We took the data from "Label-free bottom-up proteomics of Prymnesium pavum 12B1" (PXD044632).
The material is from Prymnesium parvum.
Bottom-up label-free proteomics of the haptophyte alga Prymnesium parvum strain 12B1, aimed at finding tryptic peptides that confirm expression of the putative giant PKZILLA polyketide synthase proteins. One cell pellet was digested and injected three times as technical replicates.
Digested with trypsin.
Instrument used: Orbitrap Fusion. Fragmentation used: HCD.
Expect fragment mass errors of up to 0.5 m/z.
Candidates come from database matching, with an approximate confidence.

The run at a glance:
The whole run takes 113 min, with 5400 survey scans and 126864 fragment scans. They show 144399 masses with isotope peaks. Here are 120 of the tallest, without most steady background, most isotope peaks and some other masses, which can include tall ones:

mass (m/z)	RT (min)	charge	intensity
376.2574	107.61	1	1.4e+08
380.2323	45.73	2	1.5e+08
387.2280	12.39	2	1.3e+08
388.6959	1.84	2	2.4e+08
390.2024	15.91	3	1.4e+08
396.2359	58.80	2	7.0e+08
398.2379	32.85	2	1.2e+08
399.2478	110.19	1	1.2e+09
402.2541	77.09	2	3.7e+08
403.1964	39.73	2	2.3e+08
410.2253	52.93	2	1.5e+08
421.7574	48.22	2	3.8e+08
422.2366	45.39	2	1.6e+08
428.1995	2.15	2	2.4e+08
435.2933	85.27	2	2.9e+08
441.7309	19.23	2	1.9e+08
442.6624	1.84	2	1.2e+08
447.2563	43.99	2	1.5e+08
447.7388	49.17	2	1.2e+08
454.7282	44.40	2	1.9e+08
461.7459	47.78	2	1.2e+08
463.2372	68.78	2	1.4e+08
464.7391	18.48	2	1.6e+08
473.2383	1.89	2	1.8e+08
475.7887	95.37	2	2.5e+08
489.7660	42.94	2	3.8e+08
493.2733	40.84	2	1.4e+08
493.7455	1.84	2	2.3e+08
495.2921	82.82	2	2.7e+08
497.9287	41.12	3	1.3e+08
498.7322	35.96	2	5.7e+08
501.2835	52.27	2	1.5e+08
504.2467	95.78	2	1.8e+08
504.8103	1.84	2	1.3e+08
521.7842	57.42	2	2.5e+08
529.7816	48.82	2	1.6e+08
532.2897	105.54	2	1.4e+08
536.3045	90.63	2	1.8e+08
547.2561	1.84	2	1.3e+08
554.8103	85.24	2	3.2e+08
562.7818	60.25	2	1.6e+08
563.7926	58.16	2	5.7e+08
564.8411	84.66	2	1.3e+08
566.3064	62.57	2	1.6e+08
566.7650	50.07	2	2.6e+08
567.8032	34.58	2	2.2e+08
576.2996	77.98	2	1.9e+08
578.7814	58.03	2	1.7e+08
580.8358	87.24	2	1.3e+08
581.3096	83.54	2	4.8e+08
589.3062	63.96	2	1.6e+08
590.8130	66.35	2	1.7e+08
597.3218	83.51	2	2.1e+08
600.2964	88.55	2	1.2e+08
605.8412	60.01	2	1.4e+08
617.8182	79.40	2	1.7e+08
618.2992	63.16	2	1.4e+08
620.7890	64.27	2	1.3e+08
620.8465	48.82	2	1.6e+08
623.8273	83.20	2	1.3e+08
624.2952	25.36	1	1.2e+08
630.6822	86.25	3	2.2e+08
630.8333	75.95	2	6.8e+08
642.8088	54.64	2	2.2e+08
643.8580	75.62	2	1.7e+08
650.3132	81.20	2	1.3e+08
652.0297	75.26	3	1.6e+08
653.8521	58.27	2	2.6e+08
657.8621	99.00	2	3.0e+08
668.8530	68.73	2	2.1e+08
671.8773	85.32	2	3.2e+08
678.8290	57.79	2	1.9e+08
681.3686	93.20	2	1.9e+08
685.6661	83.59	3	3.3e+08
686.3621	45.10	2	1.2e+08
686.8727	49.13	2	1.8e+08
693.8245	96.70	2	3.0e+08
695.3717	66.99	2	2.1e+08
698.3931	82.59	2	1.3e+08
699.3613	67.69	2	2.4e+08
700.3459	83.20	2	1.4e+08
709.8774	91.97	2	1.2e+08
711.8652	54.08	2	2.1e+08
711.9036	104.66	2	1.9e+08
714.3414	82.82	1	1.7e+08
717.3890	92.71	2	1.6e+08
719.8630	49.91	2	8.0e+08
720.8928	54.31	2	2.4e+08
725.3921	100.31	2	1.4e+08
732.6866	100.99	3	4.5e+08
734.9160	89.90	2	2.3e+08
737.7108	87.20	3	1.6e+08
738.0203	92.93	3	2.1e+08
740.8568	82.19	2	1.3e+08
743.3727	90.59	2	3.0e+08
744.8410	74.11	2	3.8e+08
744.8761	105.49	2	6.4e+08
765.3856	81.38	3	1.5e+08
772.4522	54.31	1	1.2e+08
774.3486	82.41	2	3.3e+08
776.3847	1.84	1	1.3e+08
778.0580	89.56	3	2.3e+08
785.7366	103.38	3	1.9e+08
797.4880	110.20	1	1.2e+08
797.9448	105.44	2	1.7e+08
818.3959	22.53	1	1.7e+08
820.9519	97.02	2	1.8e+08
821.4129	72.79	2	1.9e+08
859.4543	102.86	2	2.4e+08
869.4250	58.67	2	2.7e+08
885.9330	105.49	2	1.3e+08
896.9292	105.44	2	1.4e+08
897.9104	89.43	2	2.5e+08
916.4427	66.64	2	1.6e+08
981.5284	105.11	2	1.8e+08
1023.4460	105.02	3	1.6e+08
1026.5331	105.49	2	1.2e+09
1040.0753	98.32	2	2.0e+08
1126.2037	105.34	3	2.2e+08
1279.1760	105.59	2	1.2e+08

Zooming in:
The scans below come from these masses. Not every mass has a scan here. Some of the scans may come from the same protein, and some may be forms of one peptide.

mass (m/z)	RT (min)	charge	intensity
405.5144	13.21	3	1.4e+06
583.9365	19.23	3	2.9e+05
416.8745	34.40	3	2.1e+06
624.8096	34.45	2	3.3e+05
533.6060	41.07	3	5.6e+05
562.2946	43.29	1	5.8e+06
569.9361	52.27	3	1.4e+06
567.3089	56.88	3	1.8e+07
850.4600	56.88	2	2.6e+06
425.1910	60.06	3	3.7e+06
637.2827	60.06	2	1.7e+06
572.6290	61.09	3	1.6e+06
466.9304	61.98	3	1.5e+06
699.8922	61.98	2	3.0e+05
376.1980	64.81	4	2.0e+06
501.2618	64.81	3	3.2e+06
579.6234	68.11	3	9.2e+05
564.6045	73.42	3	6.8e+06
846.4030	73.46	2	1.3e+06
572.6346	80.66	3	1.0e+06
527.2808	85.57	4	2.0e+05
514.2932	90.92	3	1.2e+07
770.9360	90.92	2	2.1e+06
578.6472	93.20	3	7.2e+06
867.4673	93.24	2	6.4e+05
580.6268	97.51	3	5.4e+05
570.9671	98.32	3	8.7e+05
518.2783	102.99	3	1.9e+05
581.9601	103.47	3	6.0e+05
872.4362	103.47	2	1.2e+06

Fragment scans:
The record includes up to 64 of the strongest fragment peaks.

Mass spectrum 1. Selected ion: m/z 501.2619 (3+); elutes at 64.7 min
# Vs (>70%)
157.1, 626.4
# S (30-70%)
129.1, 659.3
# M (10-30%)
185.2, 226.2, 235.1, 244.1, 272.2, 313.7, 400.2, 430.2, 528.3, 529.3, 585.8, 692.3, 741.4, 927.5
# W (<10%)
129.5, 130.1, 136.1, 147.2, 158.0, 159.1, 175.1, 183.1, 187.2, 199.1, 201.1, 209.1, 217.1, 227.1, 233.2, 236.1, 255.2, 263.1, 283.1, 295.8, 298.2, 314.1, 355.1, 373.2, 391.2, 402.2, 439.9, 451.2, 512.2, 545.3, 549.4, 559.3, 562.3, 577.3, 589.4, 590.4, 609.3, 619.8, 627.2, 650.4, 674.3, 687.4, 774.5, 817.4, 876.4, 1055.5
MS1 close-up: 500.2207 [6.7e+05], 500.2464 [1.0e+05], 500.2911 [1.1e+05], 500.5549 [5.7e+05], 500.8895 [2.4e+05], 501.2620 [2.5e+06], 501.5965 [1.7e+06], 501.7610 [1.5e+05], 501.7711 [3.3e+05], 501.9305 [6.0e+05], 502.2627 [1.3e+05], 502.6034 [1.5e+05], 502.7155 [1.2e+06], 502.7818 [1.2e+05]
Interpreted peaks: 175.1 y1; 272.2 y2; 400.2 y3; 529.3 y4; 626.4 y5; 313.7 y5²⁺; 741.4 y6; 927.5 y7; 528.3 y8²⁺; 585.8 y9²⁺; 391.2 y9³⁺; 659.3 y10²⁺; 185.2 b2; 876.4 b7; 255.2 y2-NH3; 609.3 y5-NH3; 157.1 y1-H2O or a2; 577.3 y9-NH3²⁺ or y9-H2O²⁺; 159.1 Imm-W; 627.2 y5 isotope
Proposed sequence: AIFDKWDPEKPR
Confidence: 99%
Protein: Uncharacterized protein (AB1Y20_022078, A0AB34JF42)

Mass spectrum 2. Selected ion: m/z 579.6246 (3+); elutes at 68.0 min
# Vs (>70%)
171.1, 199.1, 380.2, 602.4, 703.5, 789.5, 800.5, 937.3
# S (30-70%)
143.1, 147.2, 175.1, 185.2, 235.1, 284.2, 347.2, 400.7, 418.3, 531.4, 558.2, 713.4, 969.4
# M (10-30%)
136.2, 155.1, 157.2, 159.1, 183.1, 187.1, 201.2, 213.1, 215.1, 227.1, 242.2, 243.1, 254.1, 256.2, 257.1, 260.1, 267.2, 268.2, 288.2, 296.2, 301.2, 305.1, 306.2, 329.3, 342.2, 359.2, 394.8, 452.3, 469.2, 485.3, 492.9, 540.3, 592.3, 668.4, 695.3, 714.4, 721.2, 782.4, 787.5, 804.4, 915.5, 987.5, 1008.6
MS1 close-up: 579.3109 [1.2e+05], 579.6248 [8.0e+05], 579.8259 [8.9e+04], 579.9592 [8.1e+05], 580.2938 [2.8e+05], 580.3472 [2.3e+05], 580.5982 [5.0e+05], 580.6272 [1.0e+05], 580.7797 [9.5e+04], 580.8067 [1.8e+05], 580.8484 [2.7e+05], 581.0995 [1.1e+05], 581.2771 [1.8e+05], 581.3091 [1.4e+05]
Interpreted peaks: 147.2 y1; 260.1 y2; 347.2 y3; 418.3 y4; 531.4 y5; 602.4 y6; 703.5 y7; 800.5 y8; 400.7 y8²⁺; 915.5 y9; 243.1 b2; 380.2 b3; 592.3 b5; 721.2 b6; 937.3 b8; 469.2 b8²⁺; 242.2 y2-H2O; 329.3 y3-H2O; 804.4 b7-H2O; 215.1 a2
Proposed sequence: IEHPDETDPTALASLK
Confidence: 99%
Protein: V-ATPase proteolipid subunit C-like domain-containing protein (AB1Y20_005446, A0AB34J688)

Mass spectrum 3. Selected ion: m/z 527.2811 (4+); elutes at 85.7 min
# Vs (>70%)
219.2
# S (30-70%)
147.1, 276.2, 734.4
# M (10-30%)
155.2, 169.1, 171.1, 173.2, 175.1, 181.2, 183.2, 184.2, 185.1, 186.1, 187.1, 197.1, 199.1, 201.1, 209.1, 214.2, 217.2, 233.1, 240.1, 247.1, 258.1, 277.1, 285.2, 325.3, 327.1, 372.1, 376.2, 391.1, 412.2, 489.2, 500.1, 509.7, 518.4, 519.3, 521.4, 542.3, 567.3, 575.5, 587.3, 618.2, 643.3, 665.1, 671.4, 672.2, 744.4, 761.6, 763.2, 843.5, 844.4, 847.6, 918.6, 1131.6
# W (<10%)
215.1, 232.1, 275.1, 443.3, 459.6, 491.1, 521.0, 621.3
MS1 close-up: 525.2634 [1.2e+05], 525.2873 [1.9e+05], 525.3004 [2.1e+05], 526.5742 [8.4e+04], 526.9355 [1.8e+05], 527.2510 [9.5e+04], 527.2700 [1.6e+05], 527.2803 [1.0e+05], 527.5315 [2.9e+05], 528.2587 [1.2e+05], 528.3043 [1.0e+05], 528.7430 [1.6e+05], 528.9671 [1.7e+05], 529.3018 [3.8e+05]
Interpreted peaks: 175.1 y1; 276.2 y2; 391.1 y3; 519.3 y4; 734.4 y6; 847.6 y7; 918.6 y8; 1131.6 y10; 671.4 y12²⁺; 247.1 b2; 219.2 a2
Proposed sequence: FVYAHFPINVALTNKDTR
Confidence: 99%
Protein: Large ribosomal subunit protein uL6 alpha-beta domain-containing protein (AB1Y20_003292, A0AB34JEE3)

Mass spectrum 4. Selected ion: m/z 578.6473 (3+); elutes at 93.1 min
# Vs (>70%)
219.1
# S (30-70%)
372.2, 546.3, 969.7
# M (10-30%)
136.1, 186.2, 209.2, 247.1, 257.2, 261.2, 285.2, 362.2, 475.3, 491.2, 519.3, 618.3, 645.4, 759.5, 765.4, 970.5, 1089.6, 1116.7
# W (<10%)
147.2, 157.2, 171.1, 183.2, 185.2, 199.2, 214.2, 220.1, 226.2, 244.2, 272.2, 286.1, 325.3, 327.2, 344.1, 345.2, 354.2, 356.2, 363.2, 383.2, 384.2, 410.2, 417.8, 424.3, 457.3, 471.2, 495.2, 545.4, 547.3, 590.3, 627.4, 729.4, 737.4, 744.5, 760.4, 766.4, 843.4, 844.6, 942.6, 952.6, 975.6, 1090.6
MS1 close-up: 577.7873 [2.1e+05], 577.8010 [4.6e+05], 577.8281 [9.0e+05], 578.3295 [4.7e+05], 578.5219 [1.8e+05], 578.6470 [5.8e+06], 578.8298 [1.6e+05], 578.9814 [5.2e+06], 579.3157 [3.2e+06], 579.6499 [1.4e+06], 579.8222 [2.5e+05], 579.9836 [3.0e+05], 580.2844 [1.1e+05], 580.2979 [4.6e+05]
Against scan 3, the neutral mass is about 372.18 Da lighter. Recurring here: that scan's b2. Shifted by that mass: that scan's y4 to 147.2 (y1 here), y6 to 362.2 (y3 here), y7 to 475.3 (y4 here), y8 to 546.3 (y5 here), y10 to 759.5 (y7 here).
Interpreted peaks: 147.2 y1; 261.2 y2; 362.2 y3; 475.3 y4; 546.3 y5; 645.4 y6; 759.5 y7; 969.7 y9; 1116.7 y10; 744.5 y13²⁺; 247.1 b2; 410.2 b3; 618.3 b5; 765.4 b6; 383.2 b6²⁺; 975.6 b8; 1089.6 b9; 545.4 b9²⁺; 244.2 y2-NH3; 457.3 y4-H2O; 952.6 y9-NH3; 219.1 a2; 590.3 a5; 136.1 Imm-Y; 363.2 y3 isotope; 547.3 y5 isotope; 760.4 y7 isotope; 766.4 b6 isotope; 970.5 y9 isotope; 1090.6 b9 isotope
Proposed sequence: FVYAHFPINVALTNK
Confidence: 99%
Protein: Large ribosomal subunit protein uL6 alpha-beta domain-containing protein (AB1Y20_003292, A0AB34JEE3)

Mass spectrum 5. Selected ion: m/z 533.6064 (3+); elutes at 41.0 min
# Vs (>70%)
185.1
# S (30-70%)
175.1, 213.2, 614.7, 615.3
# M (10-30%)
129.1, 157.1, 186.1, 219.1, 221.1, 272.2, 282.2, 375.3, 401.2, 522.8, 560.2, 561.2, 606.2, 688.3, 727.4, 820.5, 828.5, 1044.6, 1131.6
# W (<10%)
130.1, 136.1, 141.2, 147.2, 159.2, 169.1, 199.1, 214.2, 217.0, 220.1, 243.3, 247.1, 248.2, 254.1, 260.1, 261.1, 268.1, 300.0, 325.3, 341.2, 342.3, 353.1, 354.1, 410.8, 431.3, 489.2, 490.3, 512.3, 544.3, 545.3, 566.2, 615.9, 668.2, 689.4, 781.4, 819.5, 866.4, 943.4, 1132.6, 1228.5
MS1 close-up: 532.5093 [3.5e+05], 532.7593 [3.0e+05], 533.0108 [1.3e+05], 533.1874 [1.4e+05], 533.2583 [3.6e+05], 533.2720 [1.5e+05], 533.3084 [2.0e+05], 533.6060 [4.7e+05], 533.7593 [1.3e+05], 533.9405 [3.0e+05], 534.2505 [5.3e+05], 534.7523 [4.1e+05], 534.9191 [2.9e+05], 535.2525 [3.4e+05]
Interpreted peaks: 175.1 y1; 375.3 y3; 512.3 y4; 727.4 y6; 828.5 y7; 943.4 y8; 1044.6 y9; 522.8 y9²⁺; 1131.6 y10; 566.2 y10²⁺; 1228.5 y11; 614.7 y11²⁺; 213.2 b2; 544.3 b11²⁺; 157.1 y1-H2O; 282.2 b3-H2O; 185.1 a2; 272.2 a3; 1132.6 y10 isotope
Proposed sequence: VLSAPSTDTSQHSLR
Confidence: 99%
Protein: KIF-binding protein (AB1Y20_001804, A0AB34K8V5)

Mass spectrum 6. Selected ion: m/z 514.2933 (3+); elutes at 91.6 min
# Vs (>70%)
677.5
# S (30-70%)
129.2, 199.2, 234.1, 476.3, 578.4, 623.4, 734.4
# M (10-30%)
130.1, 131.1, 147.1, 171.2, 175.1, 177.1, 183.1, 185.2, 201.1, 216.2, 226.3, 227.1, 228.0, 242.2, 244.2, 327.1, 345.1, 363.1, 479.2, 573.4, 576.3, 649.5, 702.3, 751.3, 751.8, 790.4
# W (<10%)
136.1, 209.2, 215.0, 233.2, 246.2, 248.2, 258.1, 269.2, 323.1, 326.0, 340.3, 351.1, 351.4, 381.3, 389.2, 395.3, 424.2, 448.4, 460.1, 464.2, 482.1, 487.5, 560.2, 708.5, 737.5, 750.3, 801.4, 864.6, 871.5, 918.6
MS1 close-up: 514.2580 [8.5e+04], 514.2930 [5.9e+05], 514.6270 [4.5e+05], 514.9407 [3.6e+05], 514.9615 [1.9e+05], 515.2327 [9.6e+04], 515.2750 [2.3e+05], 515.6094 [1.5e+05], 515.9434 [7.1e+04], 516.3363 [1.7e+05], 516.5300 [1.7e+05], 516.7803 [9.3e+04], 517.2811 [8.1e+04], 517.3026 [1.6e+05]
Interpreted peaks: 147.1 y1; 234.1 y2; 363.1 y3; 476.3 y4; 623.4 y5; 751.3 y6; 864.6 y7; 226.3 b2; 327.1 b3; 578.4 b6; 677.5 b7; 790.4 b8; 918.6 b9; 129.2 y1-H2O; 216.2 y2-H2O; 734.4 y6-NH3; 209.2 b2-NH3; 649.5 y12-H2O²⁺ or a7
Proposed sequence: KPTPPGVLQFLESK
Confidence: 99%
Protein: Uncharacterized protein (AB1Y20_017495, A0AB34JNG4)

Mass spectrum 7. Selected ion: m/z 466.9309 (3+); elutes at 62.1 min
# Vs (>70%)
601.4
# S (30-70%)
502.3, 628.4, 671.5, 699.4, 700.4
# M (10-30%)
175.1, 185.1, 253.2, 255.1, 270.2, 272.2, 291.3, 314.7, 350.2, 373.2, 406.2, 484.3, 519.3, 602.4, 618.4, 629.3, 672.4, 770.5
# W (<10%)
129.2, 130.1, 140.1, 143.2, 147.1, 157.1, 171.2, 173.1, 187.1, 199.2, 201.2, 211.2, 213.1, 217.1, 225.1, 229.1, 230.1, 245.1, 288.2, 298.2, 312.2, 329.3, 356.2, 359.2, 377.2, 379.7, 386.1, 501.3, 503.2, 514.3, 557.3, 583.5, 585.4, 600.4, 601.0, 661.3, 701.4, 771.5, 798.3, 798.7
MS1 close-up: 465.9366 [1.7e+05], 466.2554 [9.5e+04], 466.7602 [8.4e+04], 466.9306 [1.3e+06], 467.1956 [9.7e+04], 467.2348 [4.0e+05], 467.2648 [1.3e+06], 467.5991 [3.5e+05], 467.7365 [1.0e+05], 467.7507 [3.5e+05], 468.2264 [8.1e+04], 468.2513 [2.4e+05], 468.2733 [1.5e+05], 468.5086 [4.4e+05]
Interpreted peaks: 175.1 y1; 272.2 y2; 373.2 y3; 187.1 y3²⁺; 502.3 y4; 601.4 y5; 270.2 b2; 514.3 b4; 628.4 b5; 314.7 b5²⁺; 699.4 b6; 798.3 b7; 157.1 y1-H2O; 255.1 y2-NH3; 356.2 y3-NH3; 484.3 y4-H2O; 253.2 b2-NH3; 600.4 a5; 350.2 b6²⁺ or b3-NH3; 503.2 y4 isotope; 602.4 y5 isotope; 629.3 b5 isotope
Proposed sequence: LRPFNAVVETPR
Confidence: 99%
Protein: Beta-mannosidase (AB1Y20_003831, A0AB34J5U7)

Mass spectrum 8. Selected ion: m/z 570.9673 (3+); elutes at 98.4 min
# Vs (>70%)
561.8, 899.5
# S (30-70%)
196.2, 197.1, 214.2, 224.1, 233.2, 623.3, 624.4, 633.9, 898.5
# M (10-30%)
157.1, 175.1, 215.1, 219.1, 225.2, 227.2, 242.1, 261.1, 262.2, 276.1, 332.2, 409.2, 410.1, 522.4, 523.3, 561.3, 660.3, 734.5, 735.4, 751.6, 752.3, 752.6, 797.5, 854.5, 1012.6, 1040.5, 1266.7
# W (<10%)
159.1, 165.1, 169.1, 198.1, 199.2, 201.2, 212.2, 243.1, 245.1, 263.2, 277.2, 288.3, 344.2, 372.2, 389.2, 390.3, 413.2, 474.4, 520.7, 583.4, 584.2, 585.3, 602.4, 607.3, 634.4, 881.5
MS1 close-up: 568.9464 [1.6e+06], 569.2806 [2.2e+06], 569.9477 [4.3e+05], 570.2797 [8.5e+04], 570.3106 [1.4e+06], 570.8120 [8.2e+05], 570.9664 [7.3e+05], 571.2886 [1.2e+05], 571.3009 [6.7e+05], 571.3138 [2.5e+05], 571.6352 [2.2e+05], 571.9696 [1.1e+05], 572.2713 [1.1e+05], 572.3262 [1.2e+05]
Interpreted peaks: 175.1 y1; 474.4 y4; 561.3 y5; 660.3 y6; 797.5 y7; 854.5 y8; 1040.5 y9; 520.7 y9²⁺; 585.3 y10²⁺; 1266.7 y11; 633.9 y11²⁺; 261.1 b2; 332.2 b3; 157.1 y1-H2O; 233.2 a2; 159.1 Imm-W
Proposed sequence: LFALPEWGHVSEVAR
Confidence: 99%
Protein: Calmodulin (AB1Y20_021882, A0AB34JEC8)

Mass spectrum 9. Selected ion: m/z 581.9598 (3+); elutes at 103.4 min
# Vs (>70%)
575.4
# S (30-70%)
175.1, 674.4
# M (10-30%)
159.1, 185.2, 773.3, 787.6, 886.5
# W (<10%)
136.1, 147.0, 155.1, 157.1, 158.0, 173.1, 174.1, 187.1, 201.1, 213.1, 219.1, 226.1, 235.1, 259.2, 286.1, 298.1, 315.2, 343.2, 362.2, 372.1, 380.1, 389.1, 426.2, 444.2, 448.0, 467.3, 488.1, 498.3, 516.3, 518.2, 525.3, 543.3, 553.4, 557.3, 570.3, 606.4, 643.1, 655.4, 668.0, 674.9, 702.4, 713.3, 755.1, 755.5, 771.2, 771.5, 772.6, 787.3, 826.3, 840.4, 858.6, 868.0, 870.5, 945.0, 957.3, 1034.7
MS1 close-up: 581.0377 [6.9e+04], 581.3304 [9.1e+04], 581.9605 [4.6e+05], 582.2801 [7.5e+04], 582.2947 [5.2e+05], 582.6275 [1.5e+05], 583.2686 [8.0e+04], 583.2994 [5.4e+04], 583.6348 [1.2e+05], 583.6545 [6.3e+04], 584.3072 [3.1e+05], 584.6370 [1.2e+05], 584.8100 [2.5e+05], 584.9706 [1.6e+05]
Interpreted peaks: 175.1 y1; 518.2 y4; 575.4 y5; 674.4 y6; 787.6 y7; 858.6 y8; 187.1 b2; 315.2 b3; 444.2 b4; 702.4 b6; 773.3 b7; 886.5 b8; 157.1 y1-H2O; 557.3 y5-H2O; 298.1 b3-NH3; 426.2 b4-H2O; 159.1 a2
Proposed sequence: SVQEEEALAIVGEVDR
Confidence: 99%
Protein: glucose-6-phosphate 1-epimerase (AB1Y20_018758, A0AB34JSC0)

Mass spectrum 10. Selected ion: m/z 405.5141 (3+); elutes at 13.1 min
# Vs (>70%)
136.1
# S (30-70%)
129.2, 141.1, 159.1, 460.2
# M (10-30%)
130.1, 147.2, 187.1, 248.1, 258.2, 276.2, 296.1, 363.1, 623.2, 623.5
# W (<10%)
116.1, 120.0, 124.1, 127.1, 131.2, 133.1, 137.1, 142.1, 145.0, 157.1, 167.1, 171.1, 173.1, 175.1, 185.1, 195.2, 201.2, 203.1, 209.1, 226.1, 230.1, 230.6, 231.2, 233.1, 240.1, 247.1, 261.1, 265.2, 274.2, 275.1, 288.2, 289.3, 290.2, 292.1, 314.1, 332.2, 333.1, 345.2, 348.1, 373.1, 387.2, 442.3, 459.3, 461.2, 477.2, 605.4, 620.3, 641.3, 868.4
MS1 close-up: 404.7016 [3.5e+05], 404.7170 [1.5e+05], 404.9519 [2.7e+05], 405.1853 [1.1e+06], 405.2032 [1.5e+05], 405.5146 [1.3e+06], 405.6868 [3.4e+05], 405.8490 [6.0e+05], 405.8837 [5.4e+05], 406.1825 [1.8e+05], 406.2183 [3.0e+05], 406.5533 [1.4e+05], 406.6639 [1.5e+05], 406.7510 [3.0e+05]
Interpreted peaks: 147.2 y1; 248.1 y2; 363.1 y3; 620.3 y5; 157.1 b2; 230.1 y2-H2O; 345.2 y3-H2O; 129.2 a2 or y1-H2O; 136.1 Imm-Y
Proposed sequence: VGDC[+57.0215]YKEDTK
Confidence: 60%
Protein: Apple domain-containing protein (AB1Y20_009732, A0AB34K2C5), if the peptide is right

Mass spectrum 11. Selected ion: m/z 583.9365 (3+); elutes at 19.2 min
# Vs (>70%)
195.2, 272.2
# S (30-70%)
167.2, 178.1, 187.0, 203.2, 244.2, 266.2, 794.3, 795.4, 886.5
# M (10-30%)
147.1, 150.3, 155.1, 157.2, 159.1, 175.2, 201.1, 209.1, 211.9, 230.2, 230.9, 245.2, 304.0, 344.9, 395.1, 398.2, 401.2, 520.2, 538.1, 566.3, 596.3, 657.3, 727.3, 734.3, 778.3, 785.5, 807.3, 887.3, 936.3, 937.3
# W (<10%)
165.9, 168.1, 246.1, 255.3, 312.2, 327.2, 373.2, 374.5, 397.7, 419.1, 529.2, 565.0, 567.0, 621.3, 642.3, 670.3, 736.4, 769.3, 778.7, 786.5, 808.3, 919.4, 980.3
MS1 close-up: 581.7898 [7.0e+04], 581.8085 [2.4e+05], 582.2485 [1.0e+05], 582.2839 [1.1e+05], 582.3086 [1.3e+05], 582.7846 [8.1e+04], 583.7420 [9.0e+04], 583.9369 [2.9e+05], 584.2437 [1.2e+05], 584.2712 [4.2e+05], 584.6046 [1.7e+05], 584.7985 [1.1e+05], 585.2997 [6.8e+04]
Interpreted peaks: 175.2 y1; 272.2 y2; 401.2 y3; 529.2 y4; 657.3 y5; 785.5 y6; 886.5 y7; 778.3 y13²⁺; 195.2 b2; 266.2 b3; 727.3 b7; 167.2 a2; 786.5 y6 isotope; 887.3 y7 isotope
Proposed sequence: GHAEFNAHTQQQEPR
Confidence: 99%
Protein: MHD domain-containing protein (AB1Y20_016692, A0AB34IBF9)

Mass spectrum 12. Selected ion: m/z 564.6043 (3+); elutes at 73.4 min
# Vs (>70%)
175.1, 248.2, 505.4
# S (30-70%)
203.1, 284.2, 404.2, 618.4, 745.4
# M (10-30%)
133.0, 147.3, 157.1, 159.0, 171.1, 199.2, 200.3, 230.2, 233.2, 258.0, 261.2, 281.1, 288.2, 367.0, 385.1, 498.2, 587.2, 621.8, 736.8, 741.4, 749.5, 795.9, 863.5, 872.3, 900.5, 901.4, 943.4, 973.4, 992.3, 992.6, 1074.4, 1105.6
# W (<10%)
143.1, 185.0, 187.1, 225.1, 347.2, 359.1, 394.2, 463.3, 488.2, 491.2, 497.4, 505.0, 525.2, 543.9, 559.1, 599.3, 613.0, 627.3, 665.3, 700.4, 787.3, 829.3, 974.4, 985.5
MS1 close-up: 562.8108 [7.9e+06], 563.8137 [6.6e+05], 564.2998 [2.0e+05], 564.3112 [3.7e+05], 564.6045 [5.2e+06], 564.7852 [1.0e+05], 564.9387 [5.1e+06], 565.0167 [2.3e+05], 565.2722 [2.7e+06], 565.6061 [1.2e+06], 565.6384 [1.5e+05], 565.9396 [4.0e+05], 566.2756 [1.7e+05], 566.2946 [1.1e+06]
Interpreted peaks: 147.3 y1; 248.2 y2; 347.2 y3; 404.2 y4; 505.4 y5; 618.4 y6; 749.5 y7; 863.5 y8; 992.6 y9; 1105.6 y10; 621.8 y11²⁺; 665.3 y12²⁺; 745.4 y13²⁺; 795.9 y14²⁺; 203.1 b2; 587.2 b5; 700.4 b6; 829.3 b7; 943.4 b8; 1074.4 b9; 230.2 y2-H2O; 613.0 y11-H2O²⁺; 185.0 b2-H2O; 463.3 b8-H2O²⁺; 175.1 a2
Proposed sequence: TTC[+57.0215]SHIENMITGVTK
Confidence: 99%
Protein: Large ribosomal subunit protein uL6 alpha-beta domain-containing protein (AB1Y20_003292, A0AB34JEE3)

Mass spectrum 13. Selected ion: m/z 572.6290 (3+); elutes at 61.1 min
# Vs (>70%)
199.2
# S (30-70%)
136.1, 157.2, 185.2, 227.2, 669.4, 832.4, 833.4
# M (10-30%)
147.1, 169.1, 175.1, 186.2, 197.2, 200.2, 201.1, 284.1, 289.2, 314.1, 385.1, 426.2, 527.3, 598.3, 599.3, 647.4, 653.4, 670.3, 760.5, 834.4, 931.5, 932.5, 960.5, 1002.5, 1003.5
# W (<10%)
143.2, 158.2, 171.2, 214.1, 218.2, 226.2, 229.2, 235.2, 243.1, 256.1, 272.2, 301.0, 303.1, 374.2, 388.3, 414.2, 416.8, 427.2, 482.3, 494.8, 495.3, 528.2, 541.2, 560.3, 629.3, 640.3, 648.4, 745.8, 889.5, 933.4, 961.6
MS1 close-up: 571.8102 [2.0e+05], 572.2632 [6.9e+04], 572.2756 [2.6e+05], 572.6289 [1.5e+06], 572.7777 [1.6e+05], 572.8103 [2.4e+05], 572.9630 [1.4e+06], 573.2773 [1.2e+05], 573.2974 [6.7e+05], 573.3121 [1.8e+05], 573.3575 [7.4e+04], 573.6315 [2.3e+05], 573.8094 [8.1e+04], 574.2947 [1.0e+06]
Interpreted peaks: 175.1 y1; 289.2 y2; 426.2 y3; 527.3 y4; 598.3 y5; 669.4 y6; 832.4 y7; 931.5 y8; 1002.5 y9; 745.8 y15²⁺; 227.2 b2; 284.1 b3; 560.3 b12²⁺; 157.2 y1-H2O; 272.2 y2-NH3; 199.2 a2; 136.1 Imm-Y; 670.3 y6 isotope
Proposed sequence: LLGQGSSAAVYAATHNR
Confidence: 99%
Protein: Calmodulin (AB1Y20_021882, A0AB34JEC8)

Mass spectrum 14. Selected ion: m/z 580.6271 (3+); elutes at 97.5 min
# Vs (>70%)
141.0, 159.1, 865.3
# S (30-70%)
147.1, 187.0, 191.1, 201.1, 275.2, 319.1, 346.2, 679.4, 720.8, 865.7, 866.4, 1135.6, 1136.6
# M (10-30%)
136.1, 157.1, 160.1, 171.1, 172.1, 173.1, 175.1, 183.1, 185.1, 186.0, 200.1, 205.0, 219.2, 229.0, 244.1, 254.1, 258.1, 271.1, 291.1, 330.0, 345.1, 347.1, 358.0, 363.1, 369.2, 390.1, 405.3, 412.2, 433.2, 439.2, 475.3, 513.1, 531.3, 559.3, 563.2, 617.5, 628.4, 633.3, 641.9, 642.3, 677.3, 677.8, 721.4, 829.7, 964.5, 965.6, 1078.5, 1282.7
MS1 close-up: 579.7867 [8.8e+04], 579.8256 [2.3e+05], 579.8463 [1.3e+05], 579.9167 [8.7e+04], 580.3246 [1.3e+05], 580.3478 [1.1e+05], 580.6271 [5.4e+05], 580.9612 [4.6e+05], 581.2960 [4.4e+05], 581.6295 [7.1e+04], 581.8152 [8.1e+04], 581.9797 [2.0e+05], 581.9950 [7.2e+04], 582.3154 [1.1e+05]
Interpreted peaks: 147.1 y1; 275.2 y2; 346.2 y3; 475.3 y4; 679.4 y6; 865.3 y7; 964.5 y8; 1078.5 y9; 1135.6 y10; 1282.7 y11; 641.9 y11²⁺; 677.3 y12²⁺; 720.8 y13²⁺; 187.0 b2; 258.1 y2-NH3; 369.2 b4-H2O; 159.1 Imm-W; 965.6 y8 isotope; 1136.6 y10 isotope
Proposed sequence: ADISAFGNVWGFEAKK
Confidence: 99%
Protein: Uncharacterized protein (AB1Y20_022078, A0AB34JF42)

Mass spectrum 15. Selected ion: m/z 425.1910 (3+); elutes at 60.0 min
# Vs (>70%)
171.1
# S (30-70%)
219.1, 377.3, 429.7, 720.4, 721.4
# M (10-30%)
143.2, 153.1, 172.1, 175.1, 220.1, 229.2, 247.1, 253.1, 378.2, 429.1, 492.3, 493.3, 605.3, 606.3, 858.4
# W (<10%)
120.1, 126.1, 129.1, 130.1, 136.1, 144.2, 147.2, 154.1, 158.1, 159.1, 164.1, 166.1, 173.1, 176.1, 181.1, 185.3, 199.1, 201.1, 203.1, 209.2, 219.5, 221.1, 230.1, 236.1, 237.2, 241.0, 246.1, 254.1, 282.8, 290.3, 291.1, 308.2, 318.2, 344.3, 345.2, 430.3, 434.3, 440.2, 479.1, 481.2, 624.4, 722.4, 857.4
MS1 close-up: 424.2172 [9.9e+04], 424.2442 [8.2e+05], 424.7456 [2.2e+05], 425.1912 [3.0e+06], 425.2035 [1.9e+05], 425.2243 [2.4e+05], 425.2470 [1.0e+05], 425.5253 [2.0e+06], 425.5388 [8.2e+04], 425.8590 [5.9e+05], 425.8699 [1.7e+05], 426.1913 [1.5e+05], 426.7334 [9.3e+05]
Interpreted peaks: 175.1 y1; 246.1 y2; 377.3 y3; 492.3 y4; 605.3 y5; 720.4 y6; 857.4 y7; 429.7 y7²⁺; 247.1 b2; 318.2 b3; 158.1 y1-NH3; 219.1 a2; 229.2 y2-NH3 or b2-H2O
Proposed sequence: DMAVHDLDMAR
Confidence: 99%
Protein: Inositol 2-dehydrogenase (AB1Y20_012288, A0AB34K2N9)

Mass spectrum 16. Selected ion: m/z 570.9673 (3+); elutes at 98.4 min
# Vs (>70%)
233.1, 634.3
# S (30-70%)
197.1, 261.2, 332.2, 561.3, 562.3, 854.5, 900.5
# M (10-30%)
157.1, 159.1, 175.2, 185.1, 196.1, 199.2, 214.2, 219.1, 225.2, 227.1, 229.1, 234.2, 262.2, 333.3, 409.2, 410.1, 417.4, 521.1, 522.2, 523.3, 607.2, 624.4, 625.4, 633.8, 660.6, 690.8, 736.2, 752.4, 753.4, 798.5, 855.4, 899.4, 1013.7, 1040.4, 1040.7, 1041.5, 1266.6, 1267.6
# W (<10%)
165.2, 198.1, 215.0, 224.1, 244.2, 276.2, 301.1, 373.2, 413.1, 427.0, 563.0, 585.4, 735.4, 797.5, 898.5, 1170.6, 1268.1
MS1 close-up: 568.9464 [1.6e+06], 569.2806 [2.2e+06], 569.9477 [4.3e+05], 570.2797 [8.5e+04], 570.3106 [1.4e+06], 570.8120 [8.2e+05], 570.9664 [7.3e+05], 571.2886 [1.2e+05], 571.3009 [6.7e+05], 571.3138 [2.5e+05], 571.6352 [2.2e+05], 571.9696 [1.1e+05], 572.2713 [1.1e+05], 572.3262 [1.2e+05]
The same precursor as scan 8 and at about the same time. Shared peaks include scan 8's y1, y5, y7, y8, y9²⁺, y10²⁺, y11 and y11²⁺.
Interpreted peaks: 175.2 y1; 561.3 y5; 797.5 y7; 854.5 y8; 521.1 y9²⁺; 585.4 y10²⁺; 1266.6 y11; 633.8 y11²⁺; 261.2 b2; 332.2 b3; 157.1 y1-H2O; 233.1 a2; 159.1 Imm-W; 855.4 y8 isotope
Proposed sequence: LFALPEWGHVSEVAR
Confidence: 99%
Protein: Calmodulin (AB1Y20_021882, A0AB34JEC8)

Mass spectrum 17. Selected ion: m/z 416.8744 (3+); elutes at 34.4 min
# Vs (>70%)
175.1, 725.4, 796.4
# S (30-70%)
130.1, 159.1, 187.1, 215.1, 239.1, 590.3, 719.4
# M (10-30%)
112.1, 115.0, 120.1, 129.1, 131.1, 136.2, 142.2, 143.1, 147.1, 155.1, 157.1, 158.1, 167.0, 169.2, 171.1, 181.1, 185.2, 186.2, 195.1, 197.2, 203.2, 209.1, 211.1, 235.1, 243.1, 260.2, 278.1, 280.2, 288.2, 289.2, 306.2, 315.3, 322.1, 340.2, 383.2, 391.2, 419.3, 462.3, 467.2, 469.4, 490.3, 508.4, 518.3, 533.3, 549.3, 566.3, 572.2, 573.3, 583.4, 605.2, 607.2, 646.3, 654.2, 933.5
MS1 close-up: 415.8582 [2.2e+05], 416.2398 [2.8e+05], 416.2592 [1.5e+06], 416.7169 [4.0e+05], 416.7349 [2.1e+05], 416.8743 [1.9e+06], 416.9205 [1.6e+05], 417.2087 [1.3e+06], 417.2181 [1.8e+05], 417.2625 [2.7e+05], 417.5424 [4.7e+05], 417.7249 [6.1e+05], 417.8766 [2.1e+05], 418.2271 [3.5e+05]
Interpreted peaks: 175.1 y1; 306.2 y2; 583.4 y4; 654.2 y5; 725.4 y6; 796.4 y7; 933.5 y8; 467.2 y8²⁺; 215.1 b2; 157.1 y1-H2O; 158.1 y1-NH3; 197.2 b2-H2O; 187.1 a2; 288.2 a3 or y2-H2O; 289.2 b6-H2O²⁺ or y2-NH3; 136.2 Imm-Y
Proposed sequence: LTTHAAANYMR
Confidence: 99%
Protein: Proteasome subunit beta (AB1Y20_004132, A0AB34J702)

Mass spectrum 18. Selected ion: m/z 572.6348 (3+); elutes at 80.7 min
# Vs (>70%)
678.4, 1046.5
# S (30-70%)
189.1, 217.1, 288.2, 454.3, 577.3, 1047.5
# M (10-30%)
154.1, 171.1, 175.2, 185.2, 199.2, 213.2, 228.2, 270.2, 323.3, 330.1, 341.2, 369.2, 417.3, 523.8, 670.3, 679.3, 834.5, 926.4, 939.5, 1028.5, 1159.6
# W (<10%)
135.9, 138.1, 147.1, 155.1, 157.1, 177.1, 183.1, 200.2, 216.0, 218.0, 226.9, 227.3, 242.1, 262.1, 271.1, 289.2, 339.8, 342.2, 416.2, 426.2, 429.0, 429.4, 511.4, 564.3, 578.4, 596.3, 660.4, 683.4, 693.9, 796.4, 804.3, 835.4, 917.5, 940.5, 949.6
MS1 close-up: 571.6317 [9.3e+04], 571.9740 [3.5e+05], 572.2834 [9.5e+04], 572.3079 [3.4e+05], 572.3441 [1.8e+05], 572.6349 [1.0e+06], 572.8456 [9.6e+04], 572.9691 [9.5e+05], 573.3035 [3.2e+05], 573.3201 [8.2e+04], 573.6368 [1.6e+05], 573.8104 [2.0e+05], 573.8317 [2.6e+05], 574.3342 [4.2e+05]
Interpreted peaks: 175.2 y1; 288.2 y2; 417.3 y3; 577.3 y4; 678.4 y5; 339.8 y5²⁺; 834.5 y7; 949.6 y8; 1046.5 y9; 523.8 y9²⁺; 1159.6 y10; 693.9 y12²⁺; 217.1 b2; 330.1 b3; 429.4 b4; 670.3 b6; 939.5 b9; 157.1 y1-H2O; 660.4 y5-H2O; 1028.5 y9-H2O; 189.1 a2; 270.2 y2-H2O or b5-H2O²⁺; 578.4 y4 isotope; 679.3 y5 isotope; 835.4 y7 isotope; 940.5 b9 isotope; 1047.5 y9 isotope
Proposed sequence: SELVKIPDGVTC[+57.0215]EIR
Confidence: 99%
Protein: Large ribosomal subunit protein uL6 alpha-beta domain-containing protein (AB1Y20_003292, A0AB34JEE3)

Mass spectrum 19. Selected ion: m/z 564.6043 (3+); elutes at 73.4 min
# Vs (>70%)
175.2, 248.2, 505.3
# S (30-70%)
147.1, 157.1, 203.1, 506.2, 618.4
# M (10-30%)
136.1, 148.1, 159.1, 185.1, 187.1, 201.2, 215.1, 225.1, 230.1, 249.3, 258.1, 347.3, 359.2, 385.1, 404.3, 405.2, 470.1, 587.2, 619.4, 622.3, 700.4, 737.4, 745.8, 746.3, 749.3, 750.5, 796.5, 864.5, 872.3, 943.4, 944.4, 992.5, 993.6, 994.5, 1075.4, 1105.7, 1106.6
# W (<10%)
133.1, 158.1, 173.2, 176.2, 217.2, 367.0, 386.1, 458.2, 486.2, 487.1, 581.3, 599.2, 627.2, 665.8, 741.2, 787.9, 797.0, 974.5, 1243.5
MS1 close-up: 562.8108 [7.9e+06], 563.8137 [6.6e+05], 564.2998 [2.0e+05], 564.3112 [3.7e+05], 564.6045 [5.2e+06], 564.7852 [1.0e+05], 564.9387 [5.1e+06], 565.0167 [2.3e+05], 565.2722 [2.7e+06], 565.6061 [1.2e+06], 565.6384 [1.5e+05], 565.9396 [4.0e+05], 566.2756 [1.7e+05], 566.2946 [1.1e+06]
The same precursor as scan 12 and at about the same time. The peaks in common include scan 12's y3, y4, y5, y6, y7, y9, y10 and y13²⁺.
Interpreted peaks: 147.1 y1; 248.2 y2; 347.3 y3; 404.3 y4; 505.3 y5; 618.4 y6; 749.3 y7; 992.5 y9; 1105.7 y10; 665.8 y12²⁺; 745.8 y13²⁺; 203.1 b2; 587.2 b5; 700.4 b6; 943.4 b8; 230.1 y2-H2O; 974.5 y9-H2O; 787.9 y14-NH3²⁺; 185.1 b2-H2O; 175.2 a2; 619.4 y6 isotope
Proposed sequence: TTC[+57.0215]SHIENMITGVTK
Confidence: 99%
Protein: Large ribosomal subunit protein uL6 alpha-beta domain-containing protein (AB1Y20_003292, A0AB34JEE3)

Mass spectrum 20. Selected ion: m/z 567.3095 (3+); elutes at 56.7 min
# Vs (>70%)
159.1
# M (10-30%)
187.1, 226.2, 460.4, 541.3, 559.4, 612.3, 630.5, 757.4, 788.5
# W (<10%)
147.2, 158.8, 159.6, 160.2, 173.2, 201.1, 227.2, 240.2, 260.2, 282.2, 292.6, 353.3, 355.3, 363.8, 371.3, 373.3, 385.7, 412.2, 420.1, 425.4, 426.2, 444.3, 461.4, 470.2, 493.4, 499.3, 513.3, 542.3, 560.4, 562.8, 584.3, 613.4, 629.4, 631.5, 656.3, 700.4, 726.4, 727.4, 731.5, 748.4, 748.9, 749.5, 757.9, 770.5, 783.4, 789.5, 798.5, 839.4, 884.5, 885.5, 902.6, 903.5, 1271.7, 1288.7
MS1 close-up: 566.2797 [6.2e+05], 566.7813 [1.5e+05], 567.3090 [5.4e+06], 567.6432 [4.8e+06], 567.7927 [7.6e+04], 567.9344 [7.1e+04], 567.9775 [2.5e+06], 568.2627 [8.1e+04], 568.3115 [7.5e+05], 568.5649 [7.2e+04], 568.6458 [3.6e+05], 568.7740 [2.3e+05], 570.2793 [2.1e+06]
Interpreted peaks: 147.2 y1; 260.2 y2; 373.3 y3; 460.4 y4; 559.4 y5; 630.5 y6; 731.5 y7; 788.5 y8; 902.6 y9; 1288.7 y13; 757.4 y15²⁺; 187.1 b2; 412.2 b4; 541.3 b5; 656.3 b6; 798.5 b8; 885.5 y9-NH3; 159.1 a2; 461.4 y4 isotope; 560.4 y5 isotope; 631.5 y6 isotope; 789.5 y8 isotope; 903.5 y9 isotope
Proposed sequence: SVPKEDAANGTAVSLIK
Confidence: 99%
Protein: Uncharacterized protein (AB1Y20_017495, A0AB34JNG4)

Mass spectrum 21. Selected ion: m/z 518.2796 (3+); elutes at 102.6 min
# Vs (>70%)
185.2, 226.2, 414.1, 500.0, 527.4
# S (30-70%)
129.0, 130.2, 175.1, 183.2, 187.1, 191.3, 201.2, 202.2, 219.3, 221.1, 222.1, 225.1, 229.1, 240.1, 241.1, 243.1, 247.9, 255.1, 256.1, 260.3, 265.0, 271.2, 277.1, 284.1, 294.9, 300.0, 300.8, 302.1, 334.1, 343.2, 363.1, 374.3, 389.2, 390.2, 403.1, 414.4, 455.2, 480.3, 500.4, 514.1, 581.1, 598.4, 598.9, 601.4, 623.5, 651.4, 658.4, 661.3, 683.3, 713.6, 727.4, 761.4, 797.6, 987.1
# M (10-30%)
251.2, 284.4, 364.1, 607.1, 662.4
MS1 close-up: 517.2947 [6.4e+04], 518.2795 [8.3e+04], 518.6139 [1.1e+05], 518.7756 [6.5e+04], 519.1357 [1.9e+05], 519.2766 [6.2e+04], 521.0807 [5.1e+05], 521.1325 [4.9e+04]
Interpreted peaks: 175.1 y1; 343.2 y3; 527.4 y5; 598.4 y6; 414.1 b8²⁺ or y4; 514.1 b10²⁺ or b5; 727.4 y7 or y14²⁺
Proposed sequence: VADVEAQLEALAAPR
Confidence: 99%
Protein: PDZ domain-containing protein (AB1Y20_013415, A0AB34IGL7)

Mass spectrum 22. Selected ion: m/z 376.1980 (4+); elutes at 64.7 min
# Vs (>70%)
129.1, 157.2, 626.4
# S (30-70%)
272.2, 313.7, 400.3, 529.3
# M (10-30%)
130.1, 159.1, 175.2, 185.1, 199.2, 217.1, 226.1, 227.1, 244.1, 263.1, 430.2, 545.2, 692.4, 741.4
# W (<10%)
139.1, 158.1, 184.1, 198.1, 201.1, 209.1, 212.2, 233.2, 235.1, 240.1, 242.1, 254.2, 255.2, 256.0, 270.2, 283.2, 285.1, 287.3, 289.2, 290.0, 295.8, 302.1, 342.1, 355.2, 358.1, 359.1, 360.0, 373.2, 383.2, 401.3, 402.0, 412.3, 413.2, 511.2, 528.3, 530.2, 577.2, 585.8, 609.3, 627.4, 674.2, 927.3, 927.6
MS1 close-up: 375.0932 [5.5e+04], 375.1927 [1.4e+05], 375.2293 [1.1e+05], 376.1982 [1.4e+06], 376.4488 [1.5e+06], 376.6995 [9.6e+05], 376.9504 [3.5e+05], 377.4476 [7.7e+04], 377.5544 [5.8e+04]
Same neutral mass as scan 1, at another charge and at about the same time. The peaks in common include that scan's y3, y4, y5, y5²⁺, y6, y7, y8²⁺ and y9²⁺.
Interpreted peaks: 175.2 y1; 272.2 y2; 400.3 y3; 529.3 y4; 626.4 y5; 313.7 y5²⁺; 741.4 y6; 927.6 y7; 528.3 y8²⁺; 585.8 y9²⁺; 185.1 b2; 254.2 y2-H2O; 255.2 y2-NH3; 511.2 y4-H2O; 157.2 a2 or y1-H2O; 159.1 Imm-W; 401.3 y3 isotope; 530.2 y4 isotope; 627.4 y5 isotope
Proposed sequence: AIFDKWDPEKPR
Confidence: 99%
Protein: Uncharacterized protein (AB1Y20_022078, A0AB34JF42)

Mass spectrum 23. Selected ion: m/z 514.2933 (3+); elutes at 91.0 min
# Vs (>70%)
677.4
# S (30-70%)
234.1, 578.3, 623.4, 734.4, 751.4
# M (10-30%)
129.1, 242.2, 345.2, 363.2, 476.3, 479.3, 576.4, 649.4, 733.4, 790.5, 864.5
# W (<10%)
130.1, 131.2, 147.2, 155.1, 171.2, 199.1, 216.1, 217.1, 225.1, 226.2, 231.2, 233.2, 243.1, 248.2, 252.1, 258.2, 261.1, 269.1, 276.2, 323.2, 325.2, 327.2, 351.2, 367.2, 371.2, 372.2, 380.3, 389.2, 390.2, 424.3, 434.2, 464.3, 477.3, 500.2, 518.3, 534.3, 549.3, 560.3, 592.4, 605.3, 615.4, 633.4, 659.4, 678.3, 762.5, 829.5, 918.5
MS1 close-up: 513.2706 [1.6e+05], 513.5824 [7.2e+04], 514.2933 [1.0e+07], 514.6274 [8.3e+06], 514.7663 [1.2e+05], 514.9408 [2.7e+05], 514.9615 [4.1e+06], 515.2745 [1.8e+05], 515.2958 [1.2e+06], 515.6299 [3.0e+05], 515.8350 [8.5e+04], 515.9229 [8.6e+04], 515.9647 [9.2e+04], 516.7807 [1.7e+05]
Same precursor as scan 6. Shared peaks include that scan's b9, y1, y2, y3, y4, y5, y6 and y7.
Interpreted peaks: 147.2 y1; 234.1 y2; 363.2 y3; 476.3 y4; 623.4 y5; 751.4 y6; 864.5 y7; 226.2 b2; 327.2 b3; 424.3 b4; 578.3 b6; 677.4 b7; 790.5 b8; 918.5 b9; 129.1 y1-H2O; 216.1 y2-H2O; 345.2 y3-H2O; 605.3 y5-H2O; 733.4 y6-H2O; 734.4 y6-NH3; 659.4 b7-H2O; 649.4 y12-H2O²⁺ or a7; 477.3 y4 isotope; 678.3 b7 isotope
Proposed sequence: KPTPPGVLQFLESK
Confidence: 99%
Protein: Uncharacterized protein (AB1Y20_017495, A0AB34JNG4)

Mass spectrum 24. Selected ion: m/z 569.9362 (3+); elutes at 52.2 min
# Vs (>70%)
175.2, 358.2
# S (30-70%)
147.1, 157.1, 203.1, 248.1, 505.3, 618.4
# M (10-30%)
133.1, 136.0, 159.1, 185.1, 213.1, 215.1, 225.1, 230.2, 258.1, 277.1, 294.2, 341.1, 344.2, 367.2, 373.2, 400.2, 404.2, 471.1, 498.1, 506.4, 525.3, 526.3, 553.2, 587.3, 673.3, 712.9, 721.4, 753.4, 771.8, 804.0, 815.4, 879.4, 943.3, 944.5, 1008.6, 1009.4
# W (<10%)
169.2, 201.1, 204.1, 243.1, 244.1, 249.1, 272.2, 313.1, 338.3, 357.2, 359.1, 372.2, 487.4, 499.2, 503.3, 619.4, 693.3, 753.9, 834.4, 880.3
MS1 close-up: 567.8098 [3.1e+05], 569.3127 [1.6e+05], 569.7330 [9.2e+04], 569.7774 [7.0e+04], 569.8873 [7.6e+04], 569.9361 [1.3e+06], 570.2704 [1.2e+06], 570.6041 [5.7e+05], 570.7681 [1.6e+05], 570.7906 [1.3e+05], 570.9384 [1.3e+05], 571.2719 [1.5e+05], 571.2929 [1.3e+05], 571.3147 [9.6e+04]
Relative to scan 12, this peptide measures about 16.00 Da heavier. Shared peaks include scan 12's b2, b5, b8, y1, y2, y4, y5 and y6. Moved by the same mass, divided by the ion's charge: scan 12's y8 to 879.4, y9 to 1008.6, y12²⁺ to 673.3, y13²⁺ to 753.4, y14²⁺ to 804.0.
Interpreted peaks: 147.1 y1; 248.1 y2; 404.2 y4; 505.3 y5; 618.4 y6; 879.4 y8; 1008.6 y9; 673.3 y12²⁺; 753.4 y13²⁺; 804.0 y14²⁺; 203.1 b2; 587.3 b5; 294.2 b5²⁺; 943.3 b8; 185.1 b2-H2O; 175.2 a2; 506.4 y5 isotope; 619.4 y6 isotope; 880.3 y8 isotope; 1009.4 y9 isotope
Proposed sequence: TTC[+57.0215]SHIENM[+15.9949]ITGVTK
Confidence: 99%
Protein: Large ribosomal subunit protein uL6 alpha-beta domain-containing protein (AB1Y20_003292, A0AB34JEE3)

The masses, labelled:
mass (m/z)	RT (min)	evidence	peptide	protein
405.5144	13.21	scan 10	VGDC[+57.0215]YKEDTK (uncertain)	Apple domain-containing protein (A0AB34K2C5), if the peptide is right
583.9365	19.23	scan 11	GHAEFNAHTQQQEPR	MHD domain-containing protein (A0AB34IBF9)
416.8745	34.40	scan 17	LTTHAAANYMR	Proteasome subunit beta (A0AB34J702)
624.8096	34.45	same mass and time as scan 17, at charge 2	LTTHAAANYMR	Proteasome subunit beta (A0AB34J702)
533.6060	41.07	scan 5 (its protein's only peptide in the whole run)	VLSAPSTDTSQHSLR	KIF-binding protein (A0AB34K8V5) (rests on one peptide)
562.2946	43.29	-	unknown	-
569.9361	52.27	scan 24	TTC[+57.0215]SHIENM[+15.9949]ITGVTK	Large ribosomal subunit protein uL6 alpha-beta domain-containing protein (A0AB34JEE3)
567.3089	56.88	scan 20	SVPKEDAANGTAVSLIK	Uncharacterized protein (A0AB34JNG4)
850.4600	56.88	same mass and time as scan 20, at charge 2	SVPKEDAANGTAVSLIK	Uncharacterized protein (A0AB34JNG4)
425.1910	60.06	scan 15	DMAVHDLDMAR	Inositol 2-dehydrogenase (A0AB34K2N9)
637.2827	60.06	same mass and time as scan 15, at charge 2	DMAVHDLDMAR	Inositol 2-dehydrogenase (A0AB34K2N9)
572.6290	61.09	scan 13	LLGQGSSAAVYAATHNR	Calmodulin (A0AB34JEC8)
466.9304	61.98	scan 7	LRPFNAVVETPR	Beta-mannosidase (A0AB34J5U7)
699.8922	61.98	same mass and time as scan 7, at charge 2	LRPFNAVVETPR	Beta-mannosidase (A0AB34J5U7)
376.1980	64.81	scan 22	AIFDKWDPEKPR	Uncharacterized protein (A0AB34JF42)
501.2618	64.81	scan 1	AIFDKWDPEKPR	Uncharacterized protein (A0AB34JF42)
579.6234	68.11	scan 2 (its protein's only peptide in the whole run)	IEHPDETDPTALASLK	V-ATPase proteolipid subunit C-like domain-containing protein (A0AB34J688) (rests on one peptide)
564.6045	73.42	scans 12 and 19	TTC[+57.0215]SHIENMITGVTK	Large ribosomal subunit protein uL6 alpha-beta domain-containing protein (A0AB34JEE3)
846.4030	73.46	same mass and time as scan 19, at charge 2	TTC[+57.0215]SHIENMITGVTK	Large ribosomal subunit protein uL6 alpha-beta domain-containing protein (A0AB34JEE3)
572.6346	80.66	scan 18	SELVKIPDGVTC[+57.0215]EIR	Large ribosomal subunit protein uL6 alpha-beta domain-containing protein (A0AB34JEE3)
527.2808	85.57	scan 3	FVYAHFPINVALTNKDTR	Large ribosomal subunit protein uL6 alpha-beta domain-containing protein (A0AB34JEE3)
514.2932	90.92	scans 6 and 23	KPTPPGVLQFLESK	Uncharacterized protein (A0AB34JNG4)
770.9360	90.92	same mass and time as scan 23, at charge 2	KPTPPGVLQFLESK	Uncharacterized protein (A0AB34JNG4)
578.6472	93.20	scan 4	FVYAHFPINVALTNK	Large ribosomal subunit protein uL6 alpha-beta domain-containing protein (A0AB34JEE3)
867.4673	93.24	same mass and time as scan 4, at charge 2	FVYAHFPINVALTNK	Large ribosomal subunit protein uL6 alpha-beta domain-containing protein (A0AB34JEE3)
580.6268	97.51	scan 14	ADISAFGNVWGFEAKK	Uncharacterized protein (A0AB34JF42)
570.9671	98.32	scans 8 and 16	LFALPEWGHVSEVAR	Calmodulin (A0AB34JEC8)
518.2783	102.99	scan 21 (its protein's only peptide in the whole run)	VADVEAQLEALAAPR	PDZ domain-containing protein (A0AB34IGL7) (rests on one peptide)
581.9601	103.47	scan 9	SVQEEEALAIVGEVDR	glucose-6-phosphate 1-epimerase (A0AB34JSC0)
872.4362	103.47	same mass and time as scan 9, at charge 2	SVQEEEALAIVGEVDR	glucose-6-phosphate 1-epimerase (A0AB34JSC0)

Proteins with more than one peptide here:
- Scans 1, 14 and 22: 2 peptides of Uncharacterized protein (AB1Y20_022078, A0AB34JF42). These scans cover residues 30-57 of its 137 residues.
- Scans 3, 4, 12, 18, 19 and 24: 4 peptides of Large ribosomal subunit protein uL6 alpha-beta domain-containing protein (AB1Y20_003292, A0AB34JEE3). These scans cover residues 7-21, 70-84 and 92-109 of its 188 residues.
- Scans 6, 20 and 23: 2 peptides of Uncharacterized protein (AB1Y20_017495, A0AB34JNG4). These scans cover residues 6-22 and 49-62 of its 160 residues.
- Scans 8, 13 and 16: 2 peptides of Calmodulin (AB1Y20_021882, A0AB34JEC8). These scans cover residues 120-136 and 348-362 of its 652 residues.